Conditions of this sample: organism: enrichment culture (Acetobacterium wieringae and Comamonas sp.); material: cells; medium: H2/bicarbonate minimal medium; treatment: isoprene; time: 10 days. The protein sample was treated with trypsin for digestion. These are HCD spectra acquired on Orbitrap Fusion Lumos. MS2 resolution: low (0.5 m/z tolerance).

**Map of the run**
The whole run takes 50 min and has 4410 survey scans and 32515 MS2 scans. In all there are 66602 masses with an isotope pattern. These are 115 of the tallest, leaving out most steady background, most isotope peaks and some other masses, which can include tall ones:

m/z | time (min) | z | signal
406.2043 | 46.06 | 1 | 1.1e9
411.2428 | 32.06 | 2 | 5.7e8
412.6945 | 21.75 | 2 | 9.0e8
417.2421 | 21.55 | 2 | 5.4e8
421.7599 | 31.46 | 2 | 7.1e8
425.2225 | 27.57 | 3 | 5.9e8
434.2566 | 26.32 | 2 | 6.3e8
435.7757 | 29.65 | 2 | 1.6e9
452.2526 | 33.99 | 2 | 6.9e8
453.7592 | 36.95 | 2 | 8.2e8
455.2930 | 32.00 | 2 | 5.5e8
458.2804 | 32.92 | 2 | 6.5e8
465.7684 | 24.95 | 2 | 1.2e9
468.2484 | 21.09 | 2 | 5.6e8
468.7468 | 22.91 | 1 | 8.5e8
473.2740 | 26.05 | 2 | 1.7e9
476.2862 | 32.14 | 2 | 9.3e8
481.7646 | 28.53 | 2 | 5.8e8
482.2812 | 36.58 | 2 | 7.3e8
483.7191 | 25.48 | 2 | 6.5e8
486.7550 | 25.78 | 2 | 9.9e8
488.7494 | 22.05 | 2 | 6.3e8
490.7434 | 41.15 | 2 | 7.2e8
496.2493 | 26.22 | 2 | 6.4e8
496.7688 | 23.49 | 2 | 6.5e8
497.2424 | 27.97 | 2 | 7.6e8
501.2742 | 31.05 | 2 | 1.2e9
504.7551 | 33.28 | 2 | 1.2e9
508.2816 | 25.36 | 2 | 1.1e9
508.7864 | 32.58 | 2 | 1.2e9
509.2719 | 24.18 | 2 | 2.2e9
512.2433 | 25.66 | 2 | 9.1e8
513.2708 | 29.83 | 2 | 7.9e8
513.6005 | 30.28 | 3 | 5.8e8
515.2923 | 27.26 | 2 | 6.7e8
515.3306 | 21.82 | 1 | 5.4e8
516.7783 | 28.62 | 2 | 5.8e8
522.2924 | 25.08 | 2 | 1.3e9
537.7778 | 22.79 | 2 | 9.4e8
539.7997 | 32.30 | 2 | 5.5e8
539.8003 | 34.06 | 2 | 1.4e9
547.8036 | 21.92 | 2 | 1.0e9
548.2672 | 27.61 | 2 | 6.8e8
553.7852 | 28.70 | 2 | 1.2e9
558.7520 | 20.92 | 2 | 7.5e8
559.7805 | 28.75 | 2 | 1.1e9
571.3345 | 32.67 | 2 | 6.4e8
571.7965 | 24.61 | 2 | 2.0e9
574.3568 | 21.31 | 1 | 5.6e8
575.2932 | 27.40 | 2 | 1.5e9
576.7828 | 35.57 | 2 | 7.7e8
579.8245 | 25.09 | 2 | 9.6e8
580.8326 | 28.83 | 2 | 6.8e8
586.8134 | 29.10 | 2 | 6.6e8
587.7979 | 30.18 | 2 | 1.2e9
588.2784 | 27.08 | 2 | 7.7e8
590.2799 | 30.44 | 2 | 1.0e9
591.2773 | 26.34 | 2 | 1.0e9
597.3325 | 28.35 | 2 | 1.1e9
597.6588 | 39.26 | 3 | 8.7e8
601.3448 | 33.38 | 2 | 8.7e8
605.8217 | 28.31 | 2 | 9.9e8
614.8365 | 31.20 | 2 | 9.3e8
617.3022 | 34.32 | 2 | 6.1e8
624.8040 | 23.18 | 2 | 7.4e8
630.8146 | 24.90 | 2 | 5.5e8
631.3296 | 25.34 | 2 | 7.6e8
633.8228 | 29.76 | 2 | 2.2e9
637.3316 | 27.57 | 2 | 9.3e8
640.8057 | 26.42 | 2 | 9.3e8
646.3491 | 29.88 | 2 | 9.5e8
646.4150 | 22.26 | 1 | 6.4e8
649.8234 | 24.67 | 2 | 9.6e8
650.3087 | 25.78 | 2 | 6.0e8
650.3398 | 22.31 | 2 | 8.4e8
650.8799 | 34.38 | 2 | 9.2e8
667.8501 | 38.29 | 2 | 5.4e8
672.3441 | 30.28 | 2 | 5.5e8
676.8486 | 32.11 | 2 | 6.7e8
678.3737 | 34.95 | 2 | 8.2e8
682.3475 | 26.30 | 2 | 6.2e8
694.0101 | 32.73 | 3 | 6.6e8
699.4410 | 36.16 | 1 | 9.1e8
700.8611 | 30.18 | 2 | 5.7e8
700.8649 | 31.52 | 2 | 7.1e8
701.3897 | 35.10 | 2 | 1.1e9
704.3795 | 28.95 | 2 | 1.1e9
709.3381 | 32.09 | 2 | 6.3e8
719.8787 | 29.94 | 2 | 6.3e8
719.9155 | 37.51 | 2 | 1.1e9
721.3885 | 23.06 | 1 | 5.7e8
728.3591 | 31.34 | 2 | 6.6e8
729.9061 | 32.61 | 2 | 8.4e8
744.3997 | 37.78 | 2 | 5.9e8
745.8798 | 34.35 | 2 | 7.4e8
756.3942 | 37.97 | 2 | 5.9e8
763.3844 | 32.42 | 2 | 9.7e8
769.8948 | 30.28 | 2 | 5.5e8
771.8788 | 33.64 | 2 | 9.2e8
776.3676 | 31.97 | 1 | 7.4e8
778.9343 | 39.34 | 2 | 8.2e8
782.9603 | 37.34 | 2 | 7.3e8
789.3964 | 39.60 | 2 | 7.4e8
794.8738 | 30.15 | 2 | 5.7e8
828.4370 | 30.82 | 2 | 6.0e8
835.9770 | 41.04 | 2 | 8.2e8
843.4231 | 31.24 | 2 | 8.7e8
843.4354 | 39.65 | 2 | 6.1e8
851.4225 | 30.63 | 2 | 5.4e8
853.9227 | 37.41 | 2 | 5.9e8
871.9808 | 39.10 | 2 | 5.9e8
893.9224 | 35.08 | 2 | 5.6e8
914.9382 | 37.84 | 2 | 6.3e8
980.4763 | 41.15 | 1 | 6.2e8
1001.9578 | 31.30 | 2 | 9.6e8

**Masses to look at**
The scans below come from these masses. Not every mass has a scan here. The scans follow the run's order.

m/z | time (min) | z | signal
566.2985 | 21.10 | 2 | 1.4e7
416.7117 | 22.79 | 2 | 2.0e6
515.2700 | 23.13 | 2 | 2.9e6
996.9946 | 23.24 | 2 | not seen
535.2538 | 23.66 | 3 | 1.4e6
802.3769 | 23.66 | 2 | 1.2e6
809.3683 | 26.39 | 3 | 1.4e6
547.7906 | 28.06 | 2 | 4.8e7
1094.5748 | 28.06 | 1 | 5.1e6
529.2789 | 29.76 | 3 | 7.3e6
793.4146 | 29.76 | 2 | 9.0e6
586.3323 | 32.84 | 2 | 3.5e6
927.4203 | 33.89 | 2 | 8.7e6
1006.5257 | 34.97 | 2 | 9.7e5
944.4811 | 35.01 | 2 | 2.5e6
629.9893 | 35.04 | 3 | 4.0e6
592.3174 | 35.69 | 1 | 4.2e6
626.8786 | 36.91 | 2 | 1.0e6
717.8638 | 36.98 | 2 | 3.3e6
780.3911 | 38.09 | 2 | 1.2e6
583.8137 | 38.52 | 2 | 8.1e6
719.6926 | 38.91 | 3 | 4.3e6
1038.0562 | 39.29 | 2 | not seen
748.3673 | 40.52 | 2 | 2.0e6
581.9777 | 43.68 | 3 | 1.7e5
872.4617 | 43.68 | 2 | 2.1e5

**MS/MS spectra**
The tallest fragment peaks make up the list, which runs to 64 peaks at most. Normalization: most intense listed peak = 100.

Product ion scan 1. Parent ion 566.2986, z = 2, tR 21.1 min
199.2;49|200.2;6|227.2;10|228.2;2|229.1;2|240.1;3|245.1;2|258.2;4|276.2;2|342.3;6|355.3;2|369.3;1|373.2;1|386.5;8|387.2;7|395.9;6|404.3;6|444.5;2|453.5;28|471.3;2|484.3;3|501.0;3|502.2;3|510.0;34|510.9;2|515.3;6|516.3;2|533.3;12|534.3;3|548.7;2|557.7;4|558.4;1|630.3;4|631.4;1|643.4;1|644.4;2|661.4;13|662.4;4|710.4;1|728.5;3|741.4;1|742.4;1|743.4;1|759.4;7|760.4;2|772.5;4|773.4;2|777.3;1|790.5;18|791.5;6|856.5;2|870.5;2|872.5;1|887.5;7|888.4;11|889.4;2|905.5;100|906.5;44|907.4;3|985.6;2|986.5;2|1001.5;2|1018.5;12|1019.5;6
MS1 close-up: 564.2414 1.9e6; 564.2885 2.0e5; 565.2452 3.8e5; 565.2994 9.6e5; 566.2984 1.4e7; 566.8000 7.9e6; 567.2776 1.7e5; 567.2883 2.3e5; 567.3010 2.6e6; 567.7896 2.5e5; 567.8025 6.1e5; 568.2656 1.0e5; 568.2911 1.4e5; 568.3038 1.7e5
Top hit: LIDEKEQEK (near certain)
Fragment assignments: 276.2 = y2, 404.3 = y3, 533.3 = y4, 661.4 = y5, 790.5 = y6, 395.9 = y6++, 905.5 = y7, 453.5 = y7++, 1018.5 = y8, 510.0 = y8++, 227.2 = b2, 342.3 = b3, 728.5 = b6, 985.6 = b8, 515.3 = y4-H2O, 772.5 = y6-H2O, 887.5 = y7-H2O, 888.4 = y7-NH3, 199.2 = a2, 534.3 = y4 isotope, 662.4 = y5 isotope, 791.5 = y6 isotope, 889.4 = y7-NH3 isotope, 906.5 = y7 isotope, 1019.5 = y8 isotope

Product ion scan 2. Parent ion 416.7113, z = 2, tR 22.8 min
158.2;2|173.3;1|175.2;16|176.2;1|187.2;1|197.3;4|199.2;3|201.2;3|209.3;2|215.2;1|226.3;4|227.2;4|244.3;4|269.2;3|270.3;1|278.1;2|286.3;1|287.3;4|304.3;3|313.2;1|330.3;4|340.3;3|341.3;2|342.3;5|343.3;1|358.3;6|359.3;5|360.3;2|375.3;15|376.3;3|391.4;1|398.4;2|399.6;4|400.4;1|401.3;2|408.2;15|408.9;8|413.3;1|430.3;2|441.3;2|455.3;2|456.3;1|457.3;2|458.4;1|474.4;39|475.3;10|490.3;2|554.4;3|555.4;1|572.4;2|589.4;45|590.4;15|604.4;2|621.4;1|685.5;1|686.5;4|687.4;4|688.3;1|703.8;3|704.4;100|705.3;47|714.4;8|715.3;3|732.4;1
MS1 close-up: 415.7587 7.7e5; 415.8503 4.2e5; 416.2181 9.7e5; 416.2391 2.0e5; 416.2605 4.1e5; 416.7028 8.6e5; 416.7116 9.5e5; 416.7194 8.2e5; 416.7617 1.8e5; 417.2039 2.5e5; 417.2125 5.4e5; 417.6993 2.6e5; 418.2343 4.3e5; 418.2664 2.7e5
Top hit: KDDVAER (near certain)
Fragment assignments: 175.2 = y1, 304.3 = y2, 375.3 = y3, 474.4 = y4, 589.4 = y5, 704.4 = y6, 244.3 = b2, 158.2 = y1-NH3, 287.3 = y2-NH3, 358.3 = y3-NH3, 572.4 = y5-NH3, 686.5 = y6-H2O, 687.4 = y6-NH3, 226.3 = b2-H2O, 227.2 = b2-NH3, 342.3 = b3-NH3, 376.3 = y3 isotope, 475.3 = y4 isotope, 590.4 = y5 isotope, 688.3 = y6-NH3 isotope, 705.3 = y6 isotope

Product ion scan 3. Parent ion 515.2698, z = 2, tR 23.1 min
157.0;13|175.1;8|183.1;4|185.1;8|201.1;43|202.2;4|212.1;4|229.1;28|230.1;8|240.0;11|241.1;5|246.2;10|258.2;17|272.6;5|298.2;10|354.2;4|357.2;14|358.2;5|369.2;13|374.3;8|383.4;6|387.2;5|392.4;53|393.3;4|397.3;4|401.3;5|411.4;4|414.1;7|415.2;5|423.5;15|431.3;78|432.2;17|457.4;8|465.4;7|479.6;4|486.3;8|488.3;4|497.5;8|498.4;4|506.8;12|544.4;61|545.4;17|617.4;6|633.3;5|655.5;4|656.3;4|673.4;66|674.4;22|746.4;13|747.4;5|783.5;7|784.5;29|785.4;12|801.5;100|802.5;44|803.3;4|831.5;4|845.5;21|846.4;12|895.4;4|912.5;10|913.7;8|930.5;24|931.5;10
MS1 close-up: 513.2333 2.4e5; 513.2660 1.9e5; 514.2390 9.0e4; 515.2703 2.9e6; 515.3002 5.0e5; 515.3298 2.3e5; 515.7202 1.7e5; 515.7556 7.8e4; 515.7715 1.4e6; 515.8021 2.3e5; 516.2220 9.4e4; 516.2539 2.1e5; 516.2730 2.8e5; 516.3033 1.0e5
Top hit: VEQELGQAR (near certain)
Fragment assignments: 175.1 = y1, 246.2 = y2, 374.3 = y3, 431.3 = y4, 544.4 = y5, 673.4 = y6, 801.5 = y7, 401.3 = y7++, 930.5 = y8, 229.1 = b2, 357.2 = b3, 486.3 = b4, 784.5 = b7, 783.5 = y7-H2O, 392.4 = y7-H2O++, 912.5 = y8-H2O, 201.1 = a2, 432.2 = y4 isotope, 545.4 = y5 isotope, 674.4 = y6 isotope, 785.4 = b7 isotope, 802.5 = y7 isotope, 931.5 = y8 isotope

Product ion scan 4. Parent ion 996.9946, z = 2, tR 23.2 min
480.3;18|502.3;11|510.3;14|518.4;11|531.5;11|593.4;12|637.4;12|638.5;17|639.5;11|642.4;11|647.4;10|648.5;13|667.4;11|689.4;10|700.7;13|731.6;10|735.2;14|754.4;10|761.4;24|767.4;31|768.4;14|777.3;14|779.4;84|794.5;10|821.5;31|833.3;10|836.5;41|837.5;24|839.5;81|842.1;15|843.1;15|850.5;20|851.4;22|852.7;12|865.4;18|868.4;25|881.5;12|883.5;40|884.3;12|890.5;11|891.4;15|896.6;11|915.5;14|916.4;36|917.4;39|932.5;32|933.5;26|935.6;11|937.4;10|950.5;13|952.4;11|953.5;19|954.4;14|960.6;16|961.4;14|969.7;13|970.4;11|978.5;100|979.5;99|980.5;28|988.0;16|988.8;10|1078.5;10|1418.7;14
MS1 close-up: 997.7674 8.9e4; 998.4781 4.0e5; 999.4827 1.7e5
Top hit: unassigned

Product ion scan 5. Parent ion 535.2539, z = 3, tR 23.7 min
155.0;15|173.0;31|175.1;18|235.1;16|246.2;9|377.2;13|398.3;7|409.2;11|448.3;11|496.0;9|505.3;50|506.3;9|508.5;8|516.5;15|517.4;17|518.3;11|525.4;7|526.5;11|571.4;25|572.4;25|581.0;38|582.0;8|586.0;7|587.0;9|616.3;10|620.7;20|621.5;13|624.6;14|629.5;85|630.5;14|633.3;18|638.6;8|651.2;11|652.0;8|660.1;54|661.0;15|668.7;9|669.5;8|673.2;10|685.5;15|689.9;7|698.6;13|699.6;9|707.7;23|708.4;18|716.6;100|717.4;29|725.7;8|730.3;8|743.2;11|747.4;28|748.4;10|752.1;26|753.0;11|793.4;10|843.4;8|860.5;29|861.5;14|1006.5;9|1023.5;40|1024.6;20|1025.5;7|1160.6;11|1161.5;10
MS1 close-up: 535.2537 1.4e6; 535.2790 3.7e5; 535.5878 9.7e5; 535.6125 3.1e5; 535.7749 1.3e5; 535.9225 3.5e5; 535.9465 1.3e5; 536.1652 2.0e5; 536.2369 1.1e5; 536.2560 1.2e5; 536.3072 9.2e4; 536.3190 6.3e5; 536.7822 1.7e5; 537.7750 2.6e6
Top hit: TASSPHYLNQGASDR (near certain)
Fragment assignments: 175.1 = y1, 377.2 = y3, 448.3 = y4, 505.3 = y5, 633.3 = y6, 747.4 = y7, 860.5 = y8, 1023.5 = y9, 1160.6 = y10, 581.0 = y10++, 629.5 = y11++, 673.2 = y12++, 716.6 = y13++, 752.1 = y14++, 173.0 = b2, 616.3 = y6-NH3, 730.3 = y7-NH3, 843.4 = y8-NH3, 1006.5 = y9-NH3, 155.0 = b2-H2O, 506.3 = y5 isotope, 748.4 = y7 isotope, 861.5 = y8 isotope, 1024.6 = y9 isotope

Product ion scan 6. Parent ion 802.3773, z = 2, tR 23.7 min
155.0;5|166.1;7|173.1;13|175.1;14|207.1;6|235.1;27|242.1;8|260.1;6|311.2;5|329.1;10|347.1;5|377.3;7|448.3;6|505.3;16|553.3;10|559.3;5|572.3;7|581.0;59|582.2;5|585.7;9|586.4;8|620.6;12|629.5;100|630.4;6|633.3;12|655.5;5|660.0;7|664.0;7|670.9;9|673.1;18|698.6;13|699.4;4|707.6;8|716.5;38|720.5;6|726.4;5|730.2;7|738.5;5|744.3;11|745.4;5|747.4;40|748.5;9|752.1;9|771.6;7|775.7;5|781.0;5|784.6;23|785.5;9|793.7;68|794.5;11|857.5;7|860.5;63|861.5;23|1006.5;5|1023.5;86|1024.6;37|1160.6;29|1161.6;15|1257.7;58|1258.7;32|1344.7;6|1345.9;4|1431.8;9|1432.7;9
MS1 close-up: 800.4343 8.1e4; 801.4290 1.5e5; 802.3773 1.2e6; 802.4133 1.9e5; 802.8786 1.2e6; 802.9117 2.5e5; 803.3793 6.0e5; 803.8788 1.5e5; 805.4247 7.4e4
Same neutral mass as scan 5, at another charge and at about the same time. Shared peaks include that scan's y8, y9, y10, y10++, y11++, y12++, y13++ and y14++.
Top hit: TASSPHYLNQGASDR (near certain)
Fragment assignments: 175.1 = y1, 377.3 = y3, 448.3 = y4, 505.3 = y5, 633.3 = y6, 747.4 = y7, 860.5 = y8, 1023.5 = y9, 1160.6 = y10, 581.0 = y10++, 1257.7 = y11, 629.5 = y11++, 1344.7 = y12, 673.1 = y12++, 1431.8 = y13, 716.5 = y13++, 752.1 = y14++, 173.1 = b2, 260.1 = b3, 347.1 = b4, 744.3 = b7, 857.5 = b8, 1006.5 = y9-NH3, 664.0 = y12-H2O++, 155.0 = b2-H2O, 242.1 = b3-H2O, 329.1 = b4-H2O, 726.4 = b7-H2O, 553.3 = a6, 793.7 = precursor-H2O++, 745.4 = b7 isotope, 748.5 = y7 isotope, 861.5 = y8 isotope, 1024.6 = y9 isotope, 1161.6 = y10 isotope, 1258.7 = y11 isotope, 1345.9 = y12 isotope, 1432.7 = y13 isotope

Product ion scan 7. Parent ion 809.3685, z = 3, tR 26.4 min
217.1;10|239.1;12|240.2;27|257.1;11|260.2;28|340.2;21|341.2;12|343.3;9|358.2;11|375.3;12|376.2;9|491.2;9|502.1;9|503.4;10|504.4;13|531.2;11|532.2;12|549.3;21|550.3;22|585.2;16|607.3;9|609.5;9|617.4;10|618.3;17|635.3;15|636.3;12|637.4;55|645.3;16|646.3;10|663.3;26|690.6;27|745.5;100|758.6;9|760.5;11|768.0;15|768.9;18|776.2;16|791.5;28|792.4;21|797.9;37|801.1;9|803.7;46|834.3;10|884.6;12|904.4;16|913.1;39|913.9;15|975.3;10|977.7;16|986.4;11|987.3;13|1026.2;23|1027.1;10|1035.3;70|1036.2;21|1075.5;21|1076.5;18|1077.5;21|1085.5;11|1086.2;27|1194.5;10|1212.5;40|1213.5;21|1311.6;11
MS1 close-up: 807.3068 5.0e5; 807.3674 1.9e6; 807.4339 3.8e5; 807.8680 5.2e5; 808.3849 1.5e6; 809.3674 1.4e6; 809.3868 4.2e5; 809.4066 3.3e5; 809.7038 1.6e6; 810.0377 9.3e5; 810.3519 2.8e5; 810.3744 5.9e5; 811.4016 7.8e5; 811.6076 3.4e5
Top hit: unidentified

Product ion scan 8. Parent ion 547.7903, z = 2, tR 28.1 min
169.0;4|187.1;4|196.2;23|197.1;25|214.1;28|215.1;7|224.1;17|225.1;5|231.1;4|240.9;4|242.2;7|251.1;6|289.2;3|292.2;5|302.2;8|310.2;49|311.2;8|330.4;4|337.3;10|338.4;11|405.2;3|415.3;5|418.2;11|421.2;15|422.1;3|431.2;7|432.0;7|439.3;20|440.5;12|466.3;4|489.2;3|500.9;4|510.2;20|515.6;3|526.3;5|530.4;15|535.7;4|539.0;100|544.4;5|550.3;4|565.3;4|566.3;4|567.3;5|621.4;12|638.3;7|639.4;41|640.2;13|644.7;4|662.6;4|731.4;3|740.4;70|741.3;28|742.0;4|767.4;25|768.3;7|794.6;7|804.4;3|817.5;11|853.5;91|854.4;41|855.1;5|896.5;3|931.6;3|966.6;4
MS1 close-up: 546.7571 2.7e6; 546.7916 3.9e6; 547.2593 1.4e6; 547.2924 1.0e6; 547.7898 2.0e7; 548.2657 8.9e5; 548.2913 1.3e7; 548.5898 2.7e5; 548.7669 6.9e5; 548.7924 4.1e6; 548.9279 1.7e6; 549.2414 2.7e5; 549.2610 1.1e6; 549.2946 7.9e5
Top hit: QILTEAEYK (near certain)
Fragment assignments: 310.2 = y2, 439.3 = y3, 510.2 = y4, 639.4 = y5, 740.4 = y6, 853.5 = y7, 966.6 = y8, 242.2 = b2, 292.2 = y2-H2O, 421.2 = y3-H2O, 621.4 = y5-H2O, 224.1 = b2-H2O, 337.3 = b3-H2O, 338.4 = b3-NH3, 567.3 = b5-H2O, 638.3 = b6-H2O, 767.4 = b7-H2O, 214.1 = a2, 539.0 = precursor-H2O++, 422.1 = y3-H2O isotope, 640.2 = y5 isotope, 741.3 = y6 isotope, 854.4 = y7 isotope

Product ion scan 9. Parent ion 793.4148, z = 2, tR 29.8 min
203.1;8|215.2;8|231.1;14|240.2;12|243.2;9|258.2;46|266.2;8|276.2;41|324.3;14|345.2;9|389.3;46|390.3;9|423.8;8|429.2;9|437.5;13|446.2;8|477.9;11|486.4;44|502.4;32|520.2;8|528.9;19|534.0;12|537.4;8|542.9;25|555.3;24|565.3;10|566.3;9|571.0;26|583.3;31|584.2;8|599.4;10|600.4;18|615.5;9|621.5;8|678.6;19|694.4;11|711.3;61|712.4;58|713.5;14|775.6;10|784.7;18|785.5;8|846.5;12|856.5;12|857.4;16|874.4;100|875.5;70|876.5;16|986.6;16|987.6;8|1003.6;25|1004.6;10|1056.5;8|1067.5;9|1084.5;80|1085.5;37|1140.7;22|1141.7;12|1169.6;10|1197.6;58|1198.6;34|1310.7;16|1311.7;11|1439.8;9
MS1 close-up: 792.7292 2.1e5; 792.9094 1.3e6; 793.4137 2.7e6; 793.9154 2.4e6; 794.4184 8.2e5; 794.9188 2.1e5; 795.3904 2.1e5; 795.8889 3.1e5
Top hit: TENTHQYPIIIEK (near certain)
Fragment assignments: 276.2 = y2, 389.3 = y3, 502.4 = y4, 615.5 = y5, 1003.6 = y8, 1140.7 = y9, 571.0 = y9++, 621.5 = y10++, 678.6 = y11++, 231.1 = b2, 345.2 = b3, 446.2 = b4, 583.3 = b5, 711.3 = b6, 874.4 = b7, 486.4 = b8++, 1084.5 = b9, 542.9 = b9++, 1197.6 = b10, 599.4 = b10++, 1310.7 = b11, 1439.8 = b12, 258.2 = y2-H2O, 694.4 = y6-H2O, 986.6 = y8-NH3, 429.2 = b4-NH3, 565.3 = b5-H2O, 857.4 = b7-NH3, 1067.5 = b9-NH3, 203.1 = a2, 555.3 = a5, 1056.5 = a9, 1169.6 = a10, 784.7 = precursor-H2O++, 390.3 = y3 isotope, 584.2 = b5 isotope, 987.6 = y8-NH3 isotope, 1004.6 = y8 isotope, 1085.5 = b9 isotope, 1141.7 = y9 isotope, 1198.6 = b10 isotope, 1311.7 = b11 isotope

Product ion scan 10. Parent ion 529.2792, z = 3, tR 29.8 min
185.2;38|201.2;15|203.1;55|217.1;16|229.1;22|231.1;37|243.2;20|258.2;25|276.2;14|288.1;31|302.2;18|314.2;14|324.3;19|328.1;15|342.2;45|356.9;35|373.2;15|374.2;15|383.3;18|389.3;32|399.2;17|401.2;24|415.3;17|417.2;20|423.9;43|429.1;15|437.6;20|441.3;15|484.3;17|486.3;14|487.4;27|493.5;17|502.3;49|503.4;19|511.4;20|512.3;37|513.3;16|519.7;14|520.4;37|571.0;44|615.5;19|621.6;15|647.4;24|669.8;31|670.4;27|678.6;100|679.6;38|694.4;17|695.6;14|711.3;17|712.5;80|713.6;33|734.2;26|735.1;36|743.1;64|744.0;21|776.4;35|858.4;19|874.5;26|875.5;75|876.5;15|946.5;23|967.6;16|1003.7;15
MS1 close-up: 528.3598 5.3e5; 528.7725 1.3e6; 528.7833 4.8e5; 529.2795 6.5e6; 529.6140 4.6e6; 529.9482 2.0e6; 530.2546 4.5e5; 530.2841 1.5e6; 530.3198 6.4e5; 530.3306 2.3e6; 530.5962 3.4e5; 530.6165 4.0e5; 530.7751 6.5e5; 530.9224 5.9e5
Same neutral mass as scan 9, at another charge and at about the same time. The peaks in common include scan 9's y2, y3, y4, y5, y8, y9++, y10++ and y11++.
Top hit: TENTHQYPIIIEK (near certain)
Fragment assignments: 276.2 = y2, 389.3 = y3, 502.3 = y4, 615.5 = y5, 712.5 = y6, 356.9 = y6++, 875.5 = y7, 1003.7 = y8, 571.0 = y9++, 621.6 = y10++, 678.6 = y11++, 743.1 = y12++, 231.1 = b2, 711.3 = b6, 874.5 = b7, 486.3 = b8++, 258.2 = y2-H2O, 493.5 = y8-H2O++, 328.1 = b3-NH3, 203.1 = a2, 503.4 = y4 isotope, 713.6 = y6 isotope, 876.5 = y7 isotope

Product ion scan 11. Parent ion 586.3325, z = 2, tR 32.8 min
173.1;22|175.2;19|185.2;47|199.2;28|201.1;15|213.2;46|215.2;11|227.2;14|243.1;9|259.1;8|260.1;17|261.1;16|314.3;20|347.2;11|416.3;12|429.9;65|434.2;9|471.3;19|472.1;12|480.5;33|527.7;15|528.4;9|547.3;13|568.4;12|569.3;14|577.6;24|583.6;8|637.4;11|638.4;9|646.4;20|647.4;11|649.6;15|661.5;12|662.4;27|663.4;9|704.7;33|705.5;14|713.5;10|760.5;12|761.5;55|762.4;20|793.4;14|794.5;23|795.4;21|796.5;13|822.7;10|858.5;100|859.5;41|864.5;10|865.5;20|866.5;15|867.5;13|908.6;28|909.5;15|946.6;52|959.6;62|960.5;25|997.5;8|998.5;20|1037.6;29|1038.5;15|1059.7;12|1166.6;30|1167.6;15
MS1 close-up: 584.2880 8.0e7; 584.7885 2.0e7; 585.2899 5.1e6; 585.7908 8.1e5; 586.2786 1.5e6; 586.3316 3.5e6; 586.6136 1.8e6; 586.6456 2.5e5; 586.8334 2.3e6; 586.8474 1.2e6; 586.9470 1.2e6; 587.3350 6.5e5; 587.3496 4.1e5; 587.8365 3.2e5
Top hit: VLTPVDLTGEK (very likely)
Fragment assignments: 434.2 = y4, 547.3 = y5, 662.4 = y6, 761.5 = y7, 858.5 = y8, 429.9 = y8++, 959.6 = y9, 480.5 = y9++, 213.2 = b2, 314.3 = b3, 185.2 = a2, 577.6 = precursor-H2O++, 663.4 = y6 isotope, 762.4 = y7 isotope, 859.5 = y8 isotope, 960.5 = y9 isotope

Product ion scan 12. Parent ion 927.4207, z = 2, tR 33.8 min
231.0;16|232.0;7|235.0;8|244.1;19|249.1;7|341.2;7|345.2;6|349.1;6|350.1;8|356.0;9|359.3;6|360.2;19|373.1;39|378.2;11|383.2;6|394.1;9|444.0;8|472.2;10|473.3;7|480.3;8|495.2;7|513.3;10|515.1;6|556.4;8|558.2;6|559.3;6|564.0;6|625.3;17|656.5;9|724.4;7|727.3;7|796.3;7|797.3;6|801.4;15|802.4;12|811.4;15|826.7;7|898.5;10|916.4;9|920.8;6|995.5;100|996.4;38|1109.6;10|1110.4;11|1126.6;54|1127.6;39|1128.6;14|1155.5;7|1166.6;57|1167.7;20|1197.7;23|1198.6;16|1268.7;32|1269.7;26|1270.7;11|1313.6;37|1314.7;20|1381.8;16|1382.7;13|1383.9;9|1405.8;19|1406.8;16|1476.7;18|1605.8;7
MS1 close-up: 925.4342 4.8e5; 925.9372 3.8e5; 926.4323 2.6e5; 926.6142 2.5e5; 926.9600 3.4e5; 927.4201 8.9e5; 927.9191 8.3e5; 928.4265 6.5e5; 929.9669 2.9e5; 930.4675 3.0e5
Top hit: FTEYFGNPSSVYTEGR (near certain)
Fragment assignments: 625.3 = y5, 724.4 = y6, 811.4 = y7, 898.5 = y8, 995.5 = y9, 1109.6 = y10, 1166.6 = y11, 1313.6 = y12, 1476.7 = y13, 249.1 = b2, 378.2 = b3, 231.0 = b2-H2O, 360.2 = b3-H2O, 727.3 = b6-H2O, 350.1 = a3, 513.3 = a4, 996.4 = y9 isotope, 1167.7 = y11 isotope, 1314.7 = y12 isotope

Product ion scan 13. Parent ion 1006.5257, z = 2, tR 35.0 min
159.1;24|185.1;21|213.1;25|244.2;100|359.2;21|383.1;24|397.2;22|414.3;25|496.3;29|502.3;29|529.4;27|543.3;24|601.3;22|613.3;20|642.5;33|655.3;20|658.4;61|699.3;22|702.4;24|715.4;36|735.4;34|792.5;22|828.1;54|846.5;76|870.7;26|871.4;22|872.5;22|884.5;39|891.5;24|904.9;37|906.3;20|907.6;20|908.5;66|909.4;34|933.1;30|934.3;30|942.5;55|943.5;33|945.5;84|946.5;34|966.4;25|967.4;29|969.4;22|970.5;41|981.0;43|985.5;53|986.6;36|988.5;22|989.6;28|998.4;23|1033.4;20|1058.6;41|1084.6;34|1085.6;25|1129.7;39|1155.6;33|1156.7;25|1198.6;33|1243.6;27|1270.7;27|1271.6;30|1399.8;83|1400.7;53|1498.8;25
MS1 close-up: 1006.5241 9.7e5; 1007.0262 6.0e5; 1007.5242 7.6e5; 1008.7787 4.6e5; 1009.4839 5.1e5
Top hit: VLEATVEDAVNNVGVNVNR (near certain)
Fragment assignments: 502.3 = y4, 601.3 = y5, 658.4 = y6, 871.4 = y8, 985.5 = y9, 1084.6 = y10, 1155.6 = y11, 1270.7 = y12, 1399.8 = y13, 1498.8 = y14, 213.1 = b2, 613.3 = b6, 891.5 = y17-H2O++, 496.3 = b5-H2O, 185.1 = a2, 986.6 = y9 isotope, 1085.6 = y10 isotope, 1156.7 = y11 isotope, 1400.7 = y13 isotope

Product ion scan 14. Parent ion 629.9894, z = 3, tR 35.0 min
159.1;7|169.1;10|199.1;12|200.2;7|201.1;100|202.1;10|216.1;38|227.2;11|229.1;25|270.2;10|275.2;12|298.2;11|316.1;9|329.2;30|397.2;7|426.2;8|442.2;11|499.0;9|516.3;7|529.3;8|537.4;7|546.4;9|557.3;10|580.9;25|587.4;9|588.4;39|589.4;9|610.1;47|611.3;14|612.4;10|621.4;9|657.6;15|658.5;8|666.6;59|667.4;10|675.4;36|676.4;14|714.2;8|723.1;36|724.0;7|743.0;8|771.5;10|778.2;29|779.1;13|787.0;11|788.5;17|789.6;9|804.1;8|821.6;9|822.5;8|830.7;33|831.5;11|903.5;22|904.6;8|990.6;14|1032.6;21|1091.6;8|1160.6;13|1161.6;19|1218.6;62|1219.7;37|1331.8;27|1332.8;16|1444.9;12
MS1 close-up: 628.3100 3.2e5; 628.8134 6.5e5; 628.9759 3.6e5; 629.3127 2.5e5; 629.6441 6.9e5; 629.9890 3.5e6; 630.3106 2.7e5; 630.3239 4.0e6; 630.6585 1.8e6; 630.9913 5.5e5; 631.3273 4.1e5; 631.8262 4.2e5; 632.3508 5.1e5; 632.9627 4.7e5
Top hit: DLSQIIGEEDLSPTDKK (near certain)
Fragment assignments: 275.2 = y2, 588.4 = y5, 675.4 = y6, 788.5 = y7, 903.5 = y8, 1032.6 = y9, 1161.6 = y10, 1218.6 = y11, 610.1 = y11++, 1331.8 = y12, 666.6 = y12++, 1444.9 = y13, 723.1 = y13++, 787.0 = y14++, 830.7 = y15++, 229.1 = b2, 316.1 = b3, 557.3 = b5, 771.5 = y7-NH3, 657.6 = y12-H2O++, 714.2 = y13-H2O++, 821.6 = y15-H2O++, 298.2 = b3-H2O, 426.2 = b4-H2O, 201.1 = a2, 529.3 = a5, 589.4 = y5 isotope, 676.4 = y6 isotope, 789.6 = y7 isotope, 904.6 = y8 isotope, 1219.7 = y11 isotope, 1332.8 = y12 isotope

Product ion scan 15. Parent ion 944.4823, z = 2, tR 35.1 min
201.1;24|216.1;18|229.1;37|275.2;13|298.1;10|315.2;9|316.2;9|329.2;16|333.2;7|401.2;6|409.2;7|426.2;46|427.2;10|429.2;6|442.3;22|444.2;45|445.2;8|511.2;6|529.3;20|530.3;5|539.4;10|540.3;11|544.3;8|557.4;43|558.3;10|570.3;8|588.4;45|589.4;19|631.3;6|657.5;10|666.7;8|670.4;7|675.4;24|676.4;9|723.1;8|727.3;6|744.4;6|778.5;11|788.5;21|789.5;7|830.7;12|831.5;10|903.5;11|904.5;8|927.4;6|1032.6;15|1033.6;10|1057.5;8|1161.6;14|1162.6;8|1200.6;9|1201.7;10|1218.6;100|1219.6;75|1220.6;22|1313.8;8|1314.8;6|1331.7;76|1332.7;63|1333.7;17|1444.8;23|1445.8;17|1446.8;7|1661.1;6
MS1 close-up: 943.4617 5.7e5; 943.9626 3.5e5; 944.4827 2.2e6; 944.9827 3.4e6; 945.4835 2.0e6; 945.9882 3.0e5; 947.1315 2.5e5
The same neutral mass as scan 14, at another charge and at about the same time. The peaks in common include scan 14's y8, y9, y10, y11, y12, y13, y13++ and y15++.
Top hit: DLSQIIGEEDLSPTDKK (near certain)
Fragment assignments: 275.2 = y2, 588.4 = y5, 675.4 = y6, 788.5 = y7, 903.5 = y8, 1032.6 = y9, 1161.6 = y10, 1218.6 = y11, 1331.7 = y12, 1444.8 = y13, 723.1 = y13++, 830.7 = y15++, 229.1 = b2, 316.2 = b3, 444.2 = b4, 557.4 = b5, 670.4 = b6, 727.3 = b7, 570.3 = y5-H2O, 1200.6 = y11-H2O, 1201.7 = y11-NH3, 298.1 = b3-H2O, 426.2 = b4-H2O, 539.4 = b5-H2O, 540.3 = b5-NH3, 201.1 = a2, 529.3 = a5, 657.5 = y6-H2O or y12-H2O++, 445.2 = b4 isotope, 558.3 = b5 isotope, 589.4 = y5 isotope, 676.4 = y6 isotope, 789.5 = y7 isotope, 904.5 = y8 isotope, 1033.6 = y9 isotope, 1162.6 = y10 isotope, 1219.6 = y11 isotope, 1332.7 = y12 isotope, 1445.8 = y13 isotope

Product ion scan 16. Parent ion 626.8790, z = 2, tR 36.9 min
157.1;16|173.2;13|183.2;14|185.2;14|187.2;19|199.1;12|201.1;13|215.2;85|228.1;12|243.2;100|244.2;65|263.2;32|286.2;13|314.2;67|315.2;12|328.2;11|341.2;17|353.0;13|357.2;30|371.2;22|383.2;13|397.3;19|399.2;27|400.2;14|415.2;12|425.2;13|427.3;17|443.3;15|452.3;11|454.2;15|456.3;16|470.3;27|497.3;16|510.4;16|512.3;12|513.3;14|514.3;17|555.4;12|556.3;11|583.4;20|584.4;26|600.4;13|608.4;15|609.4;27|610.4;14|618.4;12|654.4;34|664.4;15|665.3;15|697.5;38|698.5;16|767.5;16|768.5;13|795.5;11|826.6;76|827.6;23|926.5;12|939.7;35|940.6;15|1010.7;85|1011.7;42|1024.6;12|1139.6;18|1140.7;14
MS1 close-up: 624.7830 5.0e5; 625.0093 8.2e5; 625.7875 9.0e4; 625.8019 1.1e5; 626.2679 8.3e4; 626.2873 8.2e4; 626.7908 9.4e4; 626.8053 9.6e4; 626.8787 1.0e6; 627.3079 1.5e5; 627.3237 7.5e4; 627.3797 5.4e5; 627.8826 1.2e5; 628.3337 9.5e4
Top hit: LEAIEIQVLPK (near certain)
Fragment assignments: 357.2 = y3, 456.3 = y4, 584.4 = y5, 697.5 = y6, 826.6 = y7, 939.7 = y8, 1010.7 = y9, 1139.6 = y10, 243.2 = b2, 314.2 = b3, 427.3 = b4, 215.2 = a2, 286.2 = a3, 399.2 = a4, 698.5 = y6 isotope, 827.6 = y7 isotope, 940.6 = y8 isotope, 1011.7 = y9 isotope, 1140.7 = y10 isotope

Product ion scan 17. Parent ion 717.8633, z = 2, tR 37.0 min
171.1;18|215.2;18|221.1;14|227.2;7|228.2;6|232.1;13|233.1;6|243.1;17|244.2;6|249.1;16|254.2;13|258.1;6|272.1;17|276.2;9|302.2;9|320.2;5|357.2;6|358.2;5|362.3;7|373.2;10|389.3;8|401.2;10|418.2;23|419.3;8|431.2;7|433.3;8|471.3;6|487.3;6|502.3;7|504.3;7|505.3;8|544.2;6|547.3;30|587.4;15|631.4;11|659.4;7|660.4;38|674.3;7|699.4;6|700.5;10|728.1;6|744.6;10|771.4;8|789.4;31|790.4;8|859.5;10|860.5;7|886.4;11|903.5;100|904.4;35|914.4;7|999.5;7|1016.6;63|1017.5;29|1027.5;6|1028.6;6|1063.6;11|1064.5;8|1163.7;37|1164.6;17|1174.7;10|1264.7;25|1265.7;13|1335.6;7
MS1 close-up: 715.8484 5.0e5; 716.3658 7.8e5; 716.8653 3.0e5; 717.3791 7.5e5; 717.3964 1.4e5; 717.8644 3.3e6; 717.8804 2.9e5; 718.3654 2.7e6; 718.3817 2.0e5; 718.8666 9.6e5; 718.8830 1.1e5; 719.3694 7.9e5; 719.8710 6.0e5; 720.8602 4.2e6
Top hit: VATFLNELEGEGR (near certain)
Fragment assignments: 232.1 = y2, 418.2 = y4, 547.3 = y5, 660.4 = y6, 789.4 = y7, 903.5 = y8, 1016.6 = y9, 1163.7 = y10, 1264.7 = y11, 1335.6 = y12, 171.1 = b2, 272.1 = b3, 419.3 = b4, 215.2 = y2-NH3, 771.4 = y7-H2O, 886.4 = y8-NH3, 659.4 = y12-H2O++, 254.2 = b3-H2O, 504.3 = a5, 401.2 = b4-H2O or y4-NH3, 790.4 = y7 isotope, 904.4 = y8 isotope, 1164.6 = y10 isotope, 1265.7 = y11 isotope

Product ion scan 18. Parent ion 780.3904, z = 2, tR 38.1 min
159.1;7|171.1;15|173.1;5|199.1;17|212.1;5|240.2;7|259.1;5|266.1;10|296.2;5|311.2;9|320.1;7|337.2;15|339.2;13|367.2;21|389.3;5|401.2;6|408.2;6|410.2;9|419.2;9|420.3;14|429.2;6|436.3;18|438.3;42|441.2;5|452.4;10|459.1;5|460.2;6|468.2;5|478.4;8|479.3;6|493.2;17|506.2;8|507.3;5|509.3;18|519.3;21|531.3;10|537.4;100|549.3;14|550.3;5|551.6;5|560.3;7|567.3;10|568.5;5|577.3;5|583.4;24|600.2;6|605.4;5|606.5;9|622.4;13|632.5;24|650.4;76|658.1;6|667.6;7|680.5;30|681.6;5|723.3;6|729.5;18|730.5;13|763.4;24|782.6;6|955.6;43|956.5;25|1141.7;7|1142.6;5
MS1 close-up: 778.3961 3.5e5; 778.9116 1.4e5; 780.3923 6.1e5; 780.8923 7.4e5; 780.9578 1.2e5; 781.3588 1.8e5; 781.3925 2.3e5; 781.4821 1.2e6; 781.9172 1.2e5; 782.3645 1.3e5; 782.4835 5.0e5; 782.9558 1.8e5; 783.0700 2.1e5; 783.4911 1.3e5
Top hit: VGFDWPEPTAALEK (near certain)
Fragment assignments: 389.3 = y3, 460.2 = y4, 531.3 = y5, 632.5 = y6, 729.5 = y7, 955.6 = y9, 478.4 = y9++, 1141.7 = y10, 419.2 = b4, 605.4 = b5, 259.1 = y2-NH3, 401.2 = b4-H2O, 577.3 = a5, 159.1 = imm(W), 956.5 = y9 isotope, 1142.6 = y10 isotope

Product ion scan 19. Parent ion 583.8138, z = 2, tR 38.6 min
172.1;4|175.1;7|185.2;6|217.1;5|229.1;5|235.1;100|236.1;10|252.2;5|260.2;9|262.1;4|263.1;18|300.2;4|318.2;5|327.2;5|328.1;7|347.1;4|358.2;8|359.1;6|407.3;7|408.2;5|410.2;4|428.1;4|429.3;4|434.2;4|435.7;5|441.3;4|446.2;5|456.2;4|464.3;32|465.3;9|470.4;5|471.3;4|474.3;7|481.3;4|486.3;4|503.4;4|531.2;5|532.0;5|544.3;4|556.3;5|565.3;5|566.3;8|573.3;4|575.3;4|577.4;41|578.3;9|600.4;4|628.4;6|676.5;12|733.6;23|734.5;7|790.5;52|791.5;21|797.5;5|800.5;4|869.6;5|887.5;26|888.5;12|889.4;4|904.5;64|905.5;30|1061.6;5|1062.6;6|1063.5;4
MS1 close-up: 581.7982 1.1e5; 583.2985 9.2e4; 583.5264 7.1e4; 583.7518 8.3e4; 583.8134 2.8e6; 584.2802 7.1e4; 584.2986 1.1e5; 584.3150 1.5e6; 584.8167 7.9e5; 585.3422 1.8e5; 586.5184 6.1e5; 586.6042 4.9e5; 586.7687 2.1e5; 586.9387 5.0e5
Top hit: DFNGGVIGFIK (near certain)
Fragment assignments: 260.2 = y2, 407.3 = y3, 464.3 = y4, 577.4 = y5, 676.5 = y6, 733.6 = y7, 790.5 = y8, 904.5 = y9, 263.1 = b2, 434.2 = b4, 887.5 = y9-NH3, 573.3 = b6-NH3, 235.1 = a2, 465.3 = y4 isotope, 578.3 = y5 isotope, 734.5 = y7 isotope, 791.5 = y8 isotope, 888.5 = y9-NH3 isotope, 905.5 = y9 isotope

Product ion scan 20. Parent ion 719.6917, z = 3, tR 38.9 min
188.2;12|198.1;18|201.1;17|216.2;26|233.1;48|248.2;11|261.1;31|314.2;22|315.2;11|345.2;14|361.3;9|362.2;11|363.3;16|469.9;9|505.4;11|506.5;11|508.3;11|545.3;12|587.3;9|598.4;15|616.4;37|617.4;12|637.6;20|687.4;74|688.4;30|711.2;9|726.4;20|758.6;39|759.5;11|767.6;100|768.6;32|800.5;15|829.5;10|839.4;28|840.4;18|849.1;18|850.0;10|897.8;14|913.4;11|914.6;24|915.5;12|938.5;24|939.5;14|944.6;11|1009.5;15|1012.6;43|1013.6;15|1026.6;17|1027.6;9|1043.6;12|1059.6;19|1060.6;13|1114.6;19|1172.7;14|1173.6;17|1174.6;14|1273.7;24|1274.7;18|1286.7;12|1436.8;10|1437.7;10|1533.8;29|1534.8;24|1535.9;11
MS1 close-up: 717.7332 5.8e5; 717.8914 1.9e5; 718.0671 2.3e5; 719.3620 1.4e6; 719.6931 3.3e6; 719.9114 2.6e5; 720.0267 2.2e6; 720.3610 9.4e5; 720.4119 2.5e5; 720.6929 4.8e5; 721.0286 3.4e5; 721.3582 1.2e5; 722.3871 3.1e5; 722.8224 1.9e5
Top hit: NTFPYPYTLDDAHLFITK isolated at M+1 (very likely)
Fragment assignments: 248.2 = y2, 361.3 = y3, 508.3 = y4, 758.6 = y6, 829.5 = y7, 944.6 = y8, 1059.6 = y9, 1172.7 = y10, 1273.7 = y11, 637.6 = y11++, 1436.8 = y12, 1533.8 = y13, 767.6 = y13++, 849.1 = y14++, 897.8 = y15++, 216.2 = b2, 363.3 = b3, 1012.6 = y17-H2O++, 198.1 = b2-H2O, 345.2 = b3-H2O, 188.2 = a2, 759.5 = y6 isotope, 1060.6 = y9 isotope, 1274.7 = y11 isotope, 1437.7 = y12 isotope, 1534.8 = y13 isotope

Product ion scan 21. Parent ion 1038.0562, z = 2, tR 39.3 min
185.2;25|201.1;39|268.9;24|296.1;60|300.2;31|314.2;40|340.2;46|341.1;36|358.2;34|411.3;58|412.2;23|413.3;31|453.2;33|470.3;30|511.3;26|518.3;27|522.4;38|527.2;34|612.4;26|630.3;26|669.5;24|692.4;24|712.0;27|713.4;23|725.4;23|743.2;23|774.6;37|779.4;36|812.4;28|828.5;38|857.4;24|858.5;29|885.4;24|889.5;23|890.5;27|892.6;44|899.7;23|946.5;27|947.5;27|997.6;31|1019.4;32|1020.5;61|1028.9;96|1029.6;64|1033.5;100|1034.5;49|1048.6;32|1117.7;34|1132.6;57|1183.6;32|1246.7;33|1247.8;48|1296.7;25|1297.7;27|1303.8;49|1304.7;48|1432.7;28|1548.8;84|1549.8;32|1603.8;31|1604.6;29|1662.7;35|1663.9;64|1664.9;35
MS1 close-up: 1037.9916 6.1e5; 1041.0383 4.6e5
Top hit: KLGIDGEDAQGVISGIDFLK (near certain)
Fragment assignments: 522.4 = y4, 692.4 = y6, 779.4 = y7, 892.6 = y8, 1048.6 = y10, 1247.8 = y12, 1548.8 = y15, 1663.9 = y16, 527.2 = b5, 713.4 = b7, 828.5 = b8, 1183.6 = b12, 1296.7 = b13, 712.0 = b15-H2O++, 899.7 = b9 or b18-H2O++, 1028.9 = precursor-H2O++, 1549.8 = y15 isotope, 1664.9 = y16 isotope

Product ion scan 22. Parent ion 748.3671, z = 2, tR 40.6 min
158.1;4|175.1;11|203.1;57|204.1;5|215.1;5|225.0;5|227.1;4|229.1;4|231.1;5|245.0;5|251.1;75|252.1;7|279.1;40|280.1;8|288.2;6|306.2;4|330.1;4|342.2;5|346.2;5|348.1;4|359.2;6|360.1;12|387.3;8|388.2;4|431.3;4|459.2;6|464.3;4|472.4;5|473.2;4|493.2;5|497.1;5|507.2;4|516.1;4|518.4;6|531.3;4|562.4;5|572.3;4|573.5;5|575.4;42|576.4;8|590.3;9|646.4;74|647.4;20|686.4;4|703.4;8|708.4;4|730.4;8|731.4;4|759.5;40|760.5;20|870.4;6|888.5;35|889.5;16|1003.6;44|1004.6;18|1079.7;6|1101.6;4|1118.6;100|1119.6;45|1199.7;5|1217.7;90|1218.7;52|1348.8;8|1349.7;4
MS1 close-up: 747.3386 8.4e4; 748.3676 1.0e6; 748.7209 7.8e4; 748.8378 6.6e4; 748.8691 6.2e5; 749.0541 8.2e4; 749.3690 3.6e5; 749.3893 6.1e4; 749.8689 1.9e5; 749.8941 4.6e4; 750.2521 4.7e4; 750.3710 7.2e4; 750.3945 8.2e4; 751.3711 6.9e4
Top hit: FMVDDEIAGMVLR (near certain)
Fragment assignments: 175.1 = y1, 288.2 = y2, 387.3 = y3, 518.4 = y4, 575.4 = y5, 646.4 = y6, 759.5 = y7, 888.5 = y8, 1003.6 = y9, 1118.6 = y10, 1217.7 = y11, 1348.8 = y12, 279.1 = b2, 493.2 = b4, 158.1 = y1-NH3, 870.4 = y8-H2O, 1101.6 = y10-NH3, 1199.7 = y11-H2O, 360.1 = b3-H2O, 590.3 = b5-H2O, 251.1 = a2, 576.4 = y5 isotope, 647.4 = y6 isotope, 760.5 = y7 isotope, 889.5 = y8 isotope, 1004.6 = y9 isotope, 1119.6 = y10 isotope, 1218.7 = y11 isotope, 1349.7 = y12 isotope

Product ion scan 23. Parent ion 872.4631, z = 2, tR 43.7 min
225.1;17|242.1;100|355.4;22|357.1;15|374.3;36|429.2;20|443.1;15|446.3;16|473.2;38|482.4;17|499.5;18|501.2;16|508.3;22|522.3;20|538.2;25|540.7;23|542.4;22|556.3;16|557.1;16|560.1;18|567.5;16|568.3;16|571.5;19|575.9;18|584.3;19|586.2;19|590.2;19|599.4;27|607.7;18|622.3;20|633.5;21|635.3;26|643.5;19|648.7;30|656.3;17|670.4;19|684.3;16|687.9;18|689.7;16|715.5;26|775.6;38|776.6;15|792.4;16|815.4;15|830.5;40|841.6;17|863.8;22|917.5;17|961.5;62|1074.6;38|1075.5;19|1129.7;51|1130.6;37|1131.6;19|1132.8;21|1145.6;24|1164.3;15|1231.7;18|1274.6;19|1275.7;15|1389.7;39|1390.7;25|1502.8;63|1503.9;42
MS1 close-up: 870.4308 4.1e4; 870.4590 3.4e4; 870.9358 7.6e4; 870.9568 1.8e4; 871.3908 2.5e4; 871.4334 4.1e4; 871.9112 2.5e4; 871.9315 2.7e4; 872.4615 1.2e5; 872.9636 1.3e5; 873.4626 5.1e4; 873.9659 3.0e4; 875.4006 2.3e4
Top hit: LQIDEALMDELVNIK (near certain)
Fragment assignments: 374.3 = y3, 473.2 = y4, 715.5 = y6, 830.5 = y7, 961.5 = y8, 1074.6 = y9, 1145.6 = y10, 1274.6 = y11, 1389.7 = y12, 1502.8 = y13, 242.1 = b2, 355.4 = b3, 599.4 = b5, 670.4 = b6, 225.1 = b2-NH3, 863.8 = precursor-H2O++, 1075.5 = y9 isotope, 1275.7 = y11 isotope, 1390.7 = y12 isotope, 1503.9 = y13 isotope

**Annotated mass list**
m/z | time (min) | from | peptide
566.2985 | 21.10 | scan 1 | LIDEKEQEK
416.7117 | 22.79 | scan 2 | KDDVAER
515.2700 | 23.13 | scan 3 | VEQELGQAR
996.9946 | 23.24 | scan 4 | not assigned
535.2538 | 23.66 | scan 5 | TASSPHYLNQGASDR
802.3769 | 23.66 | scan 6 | TASSPHYLNQGASDR
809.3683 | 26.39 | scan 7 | not assigned
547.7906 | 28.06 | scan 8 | QILTEAEYK
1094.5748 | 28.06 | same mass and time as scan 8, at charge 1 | QILTEAEYK
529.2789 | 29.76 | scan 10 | TENTHQYPIIIEK
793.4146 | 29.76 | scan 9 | TENTHQYPIIIEK
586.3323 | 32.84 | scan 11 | VLTPVDLTGEK
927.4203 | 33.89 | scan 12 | FTEYFGNPSSVYTEGR
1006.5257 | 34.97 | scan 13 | VLEATVEDAVNNVGVNVNR
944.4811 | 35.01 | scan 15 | DLSQIIGEEDLSPTDKK
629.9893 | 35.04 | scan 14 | DLSQIIGEEDLSPTDKK
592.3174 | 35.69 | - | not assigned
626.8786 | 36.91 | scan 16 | LEAIEIQVLPK
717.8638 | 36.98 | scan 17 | VATFLNELEGEGR
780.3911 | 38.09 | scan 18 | VGFDWPEPTAALEK
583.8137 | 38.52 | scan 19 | DFNGGVIGFIK
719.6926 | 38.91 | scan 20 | NTFPYPYTLDDAHLFITK isolated at M+1
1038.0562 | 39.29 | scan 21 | KLGIDGEDAQGVISGIDFLK
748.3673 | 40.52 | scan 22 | FMVDDEIAGMVLR
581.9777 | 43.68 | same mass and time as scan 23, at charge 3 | LQIDEALMDELVNIK
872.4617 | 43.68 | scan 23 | LQIDEALMDELVNIK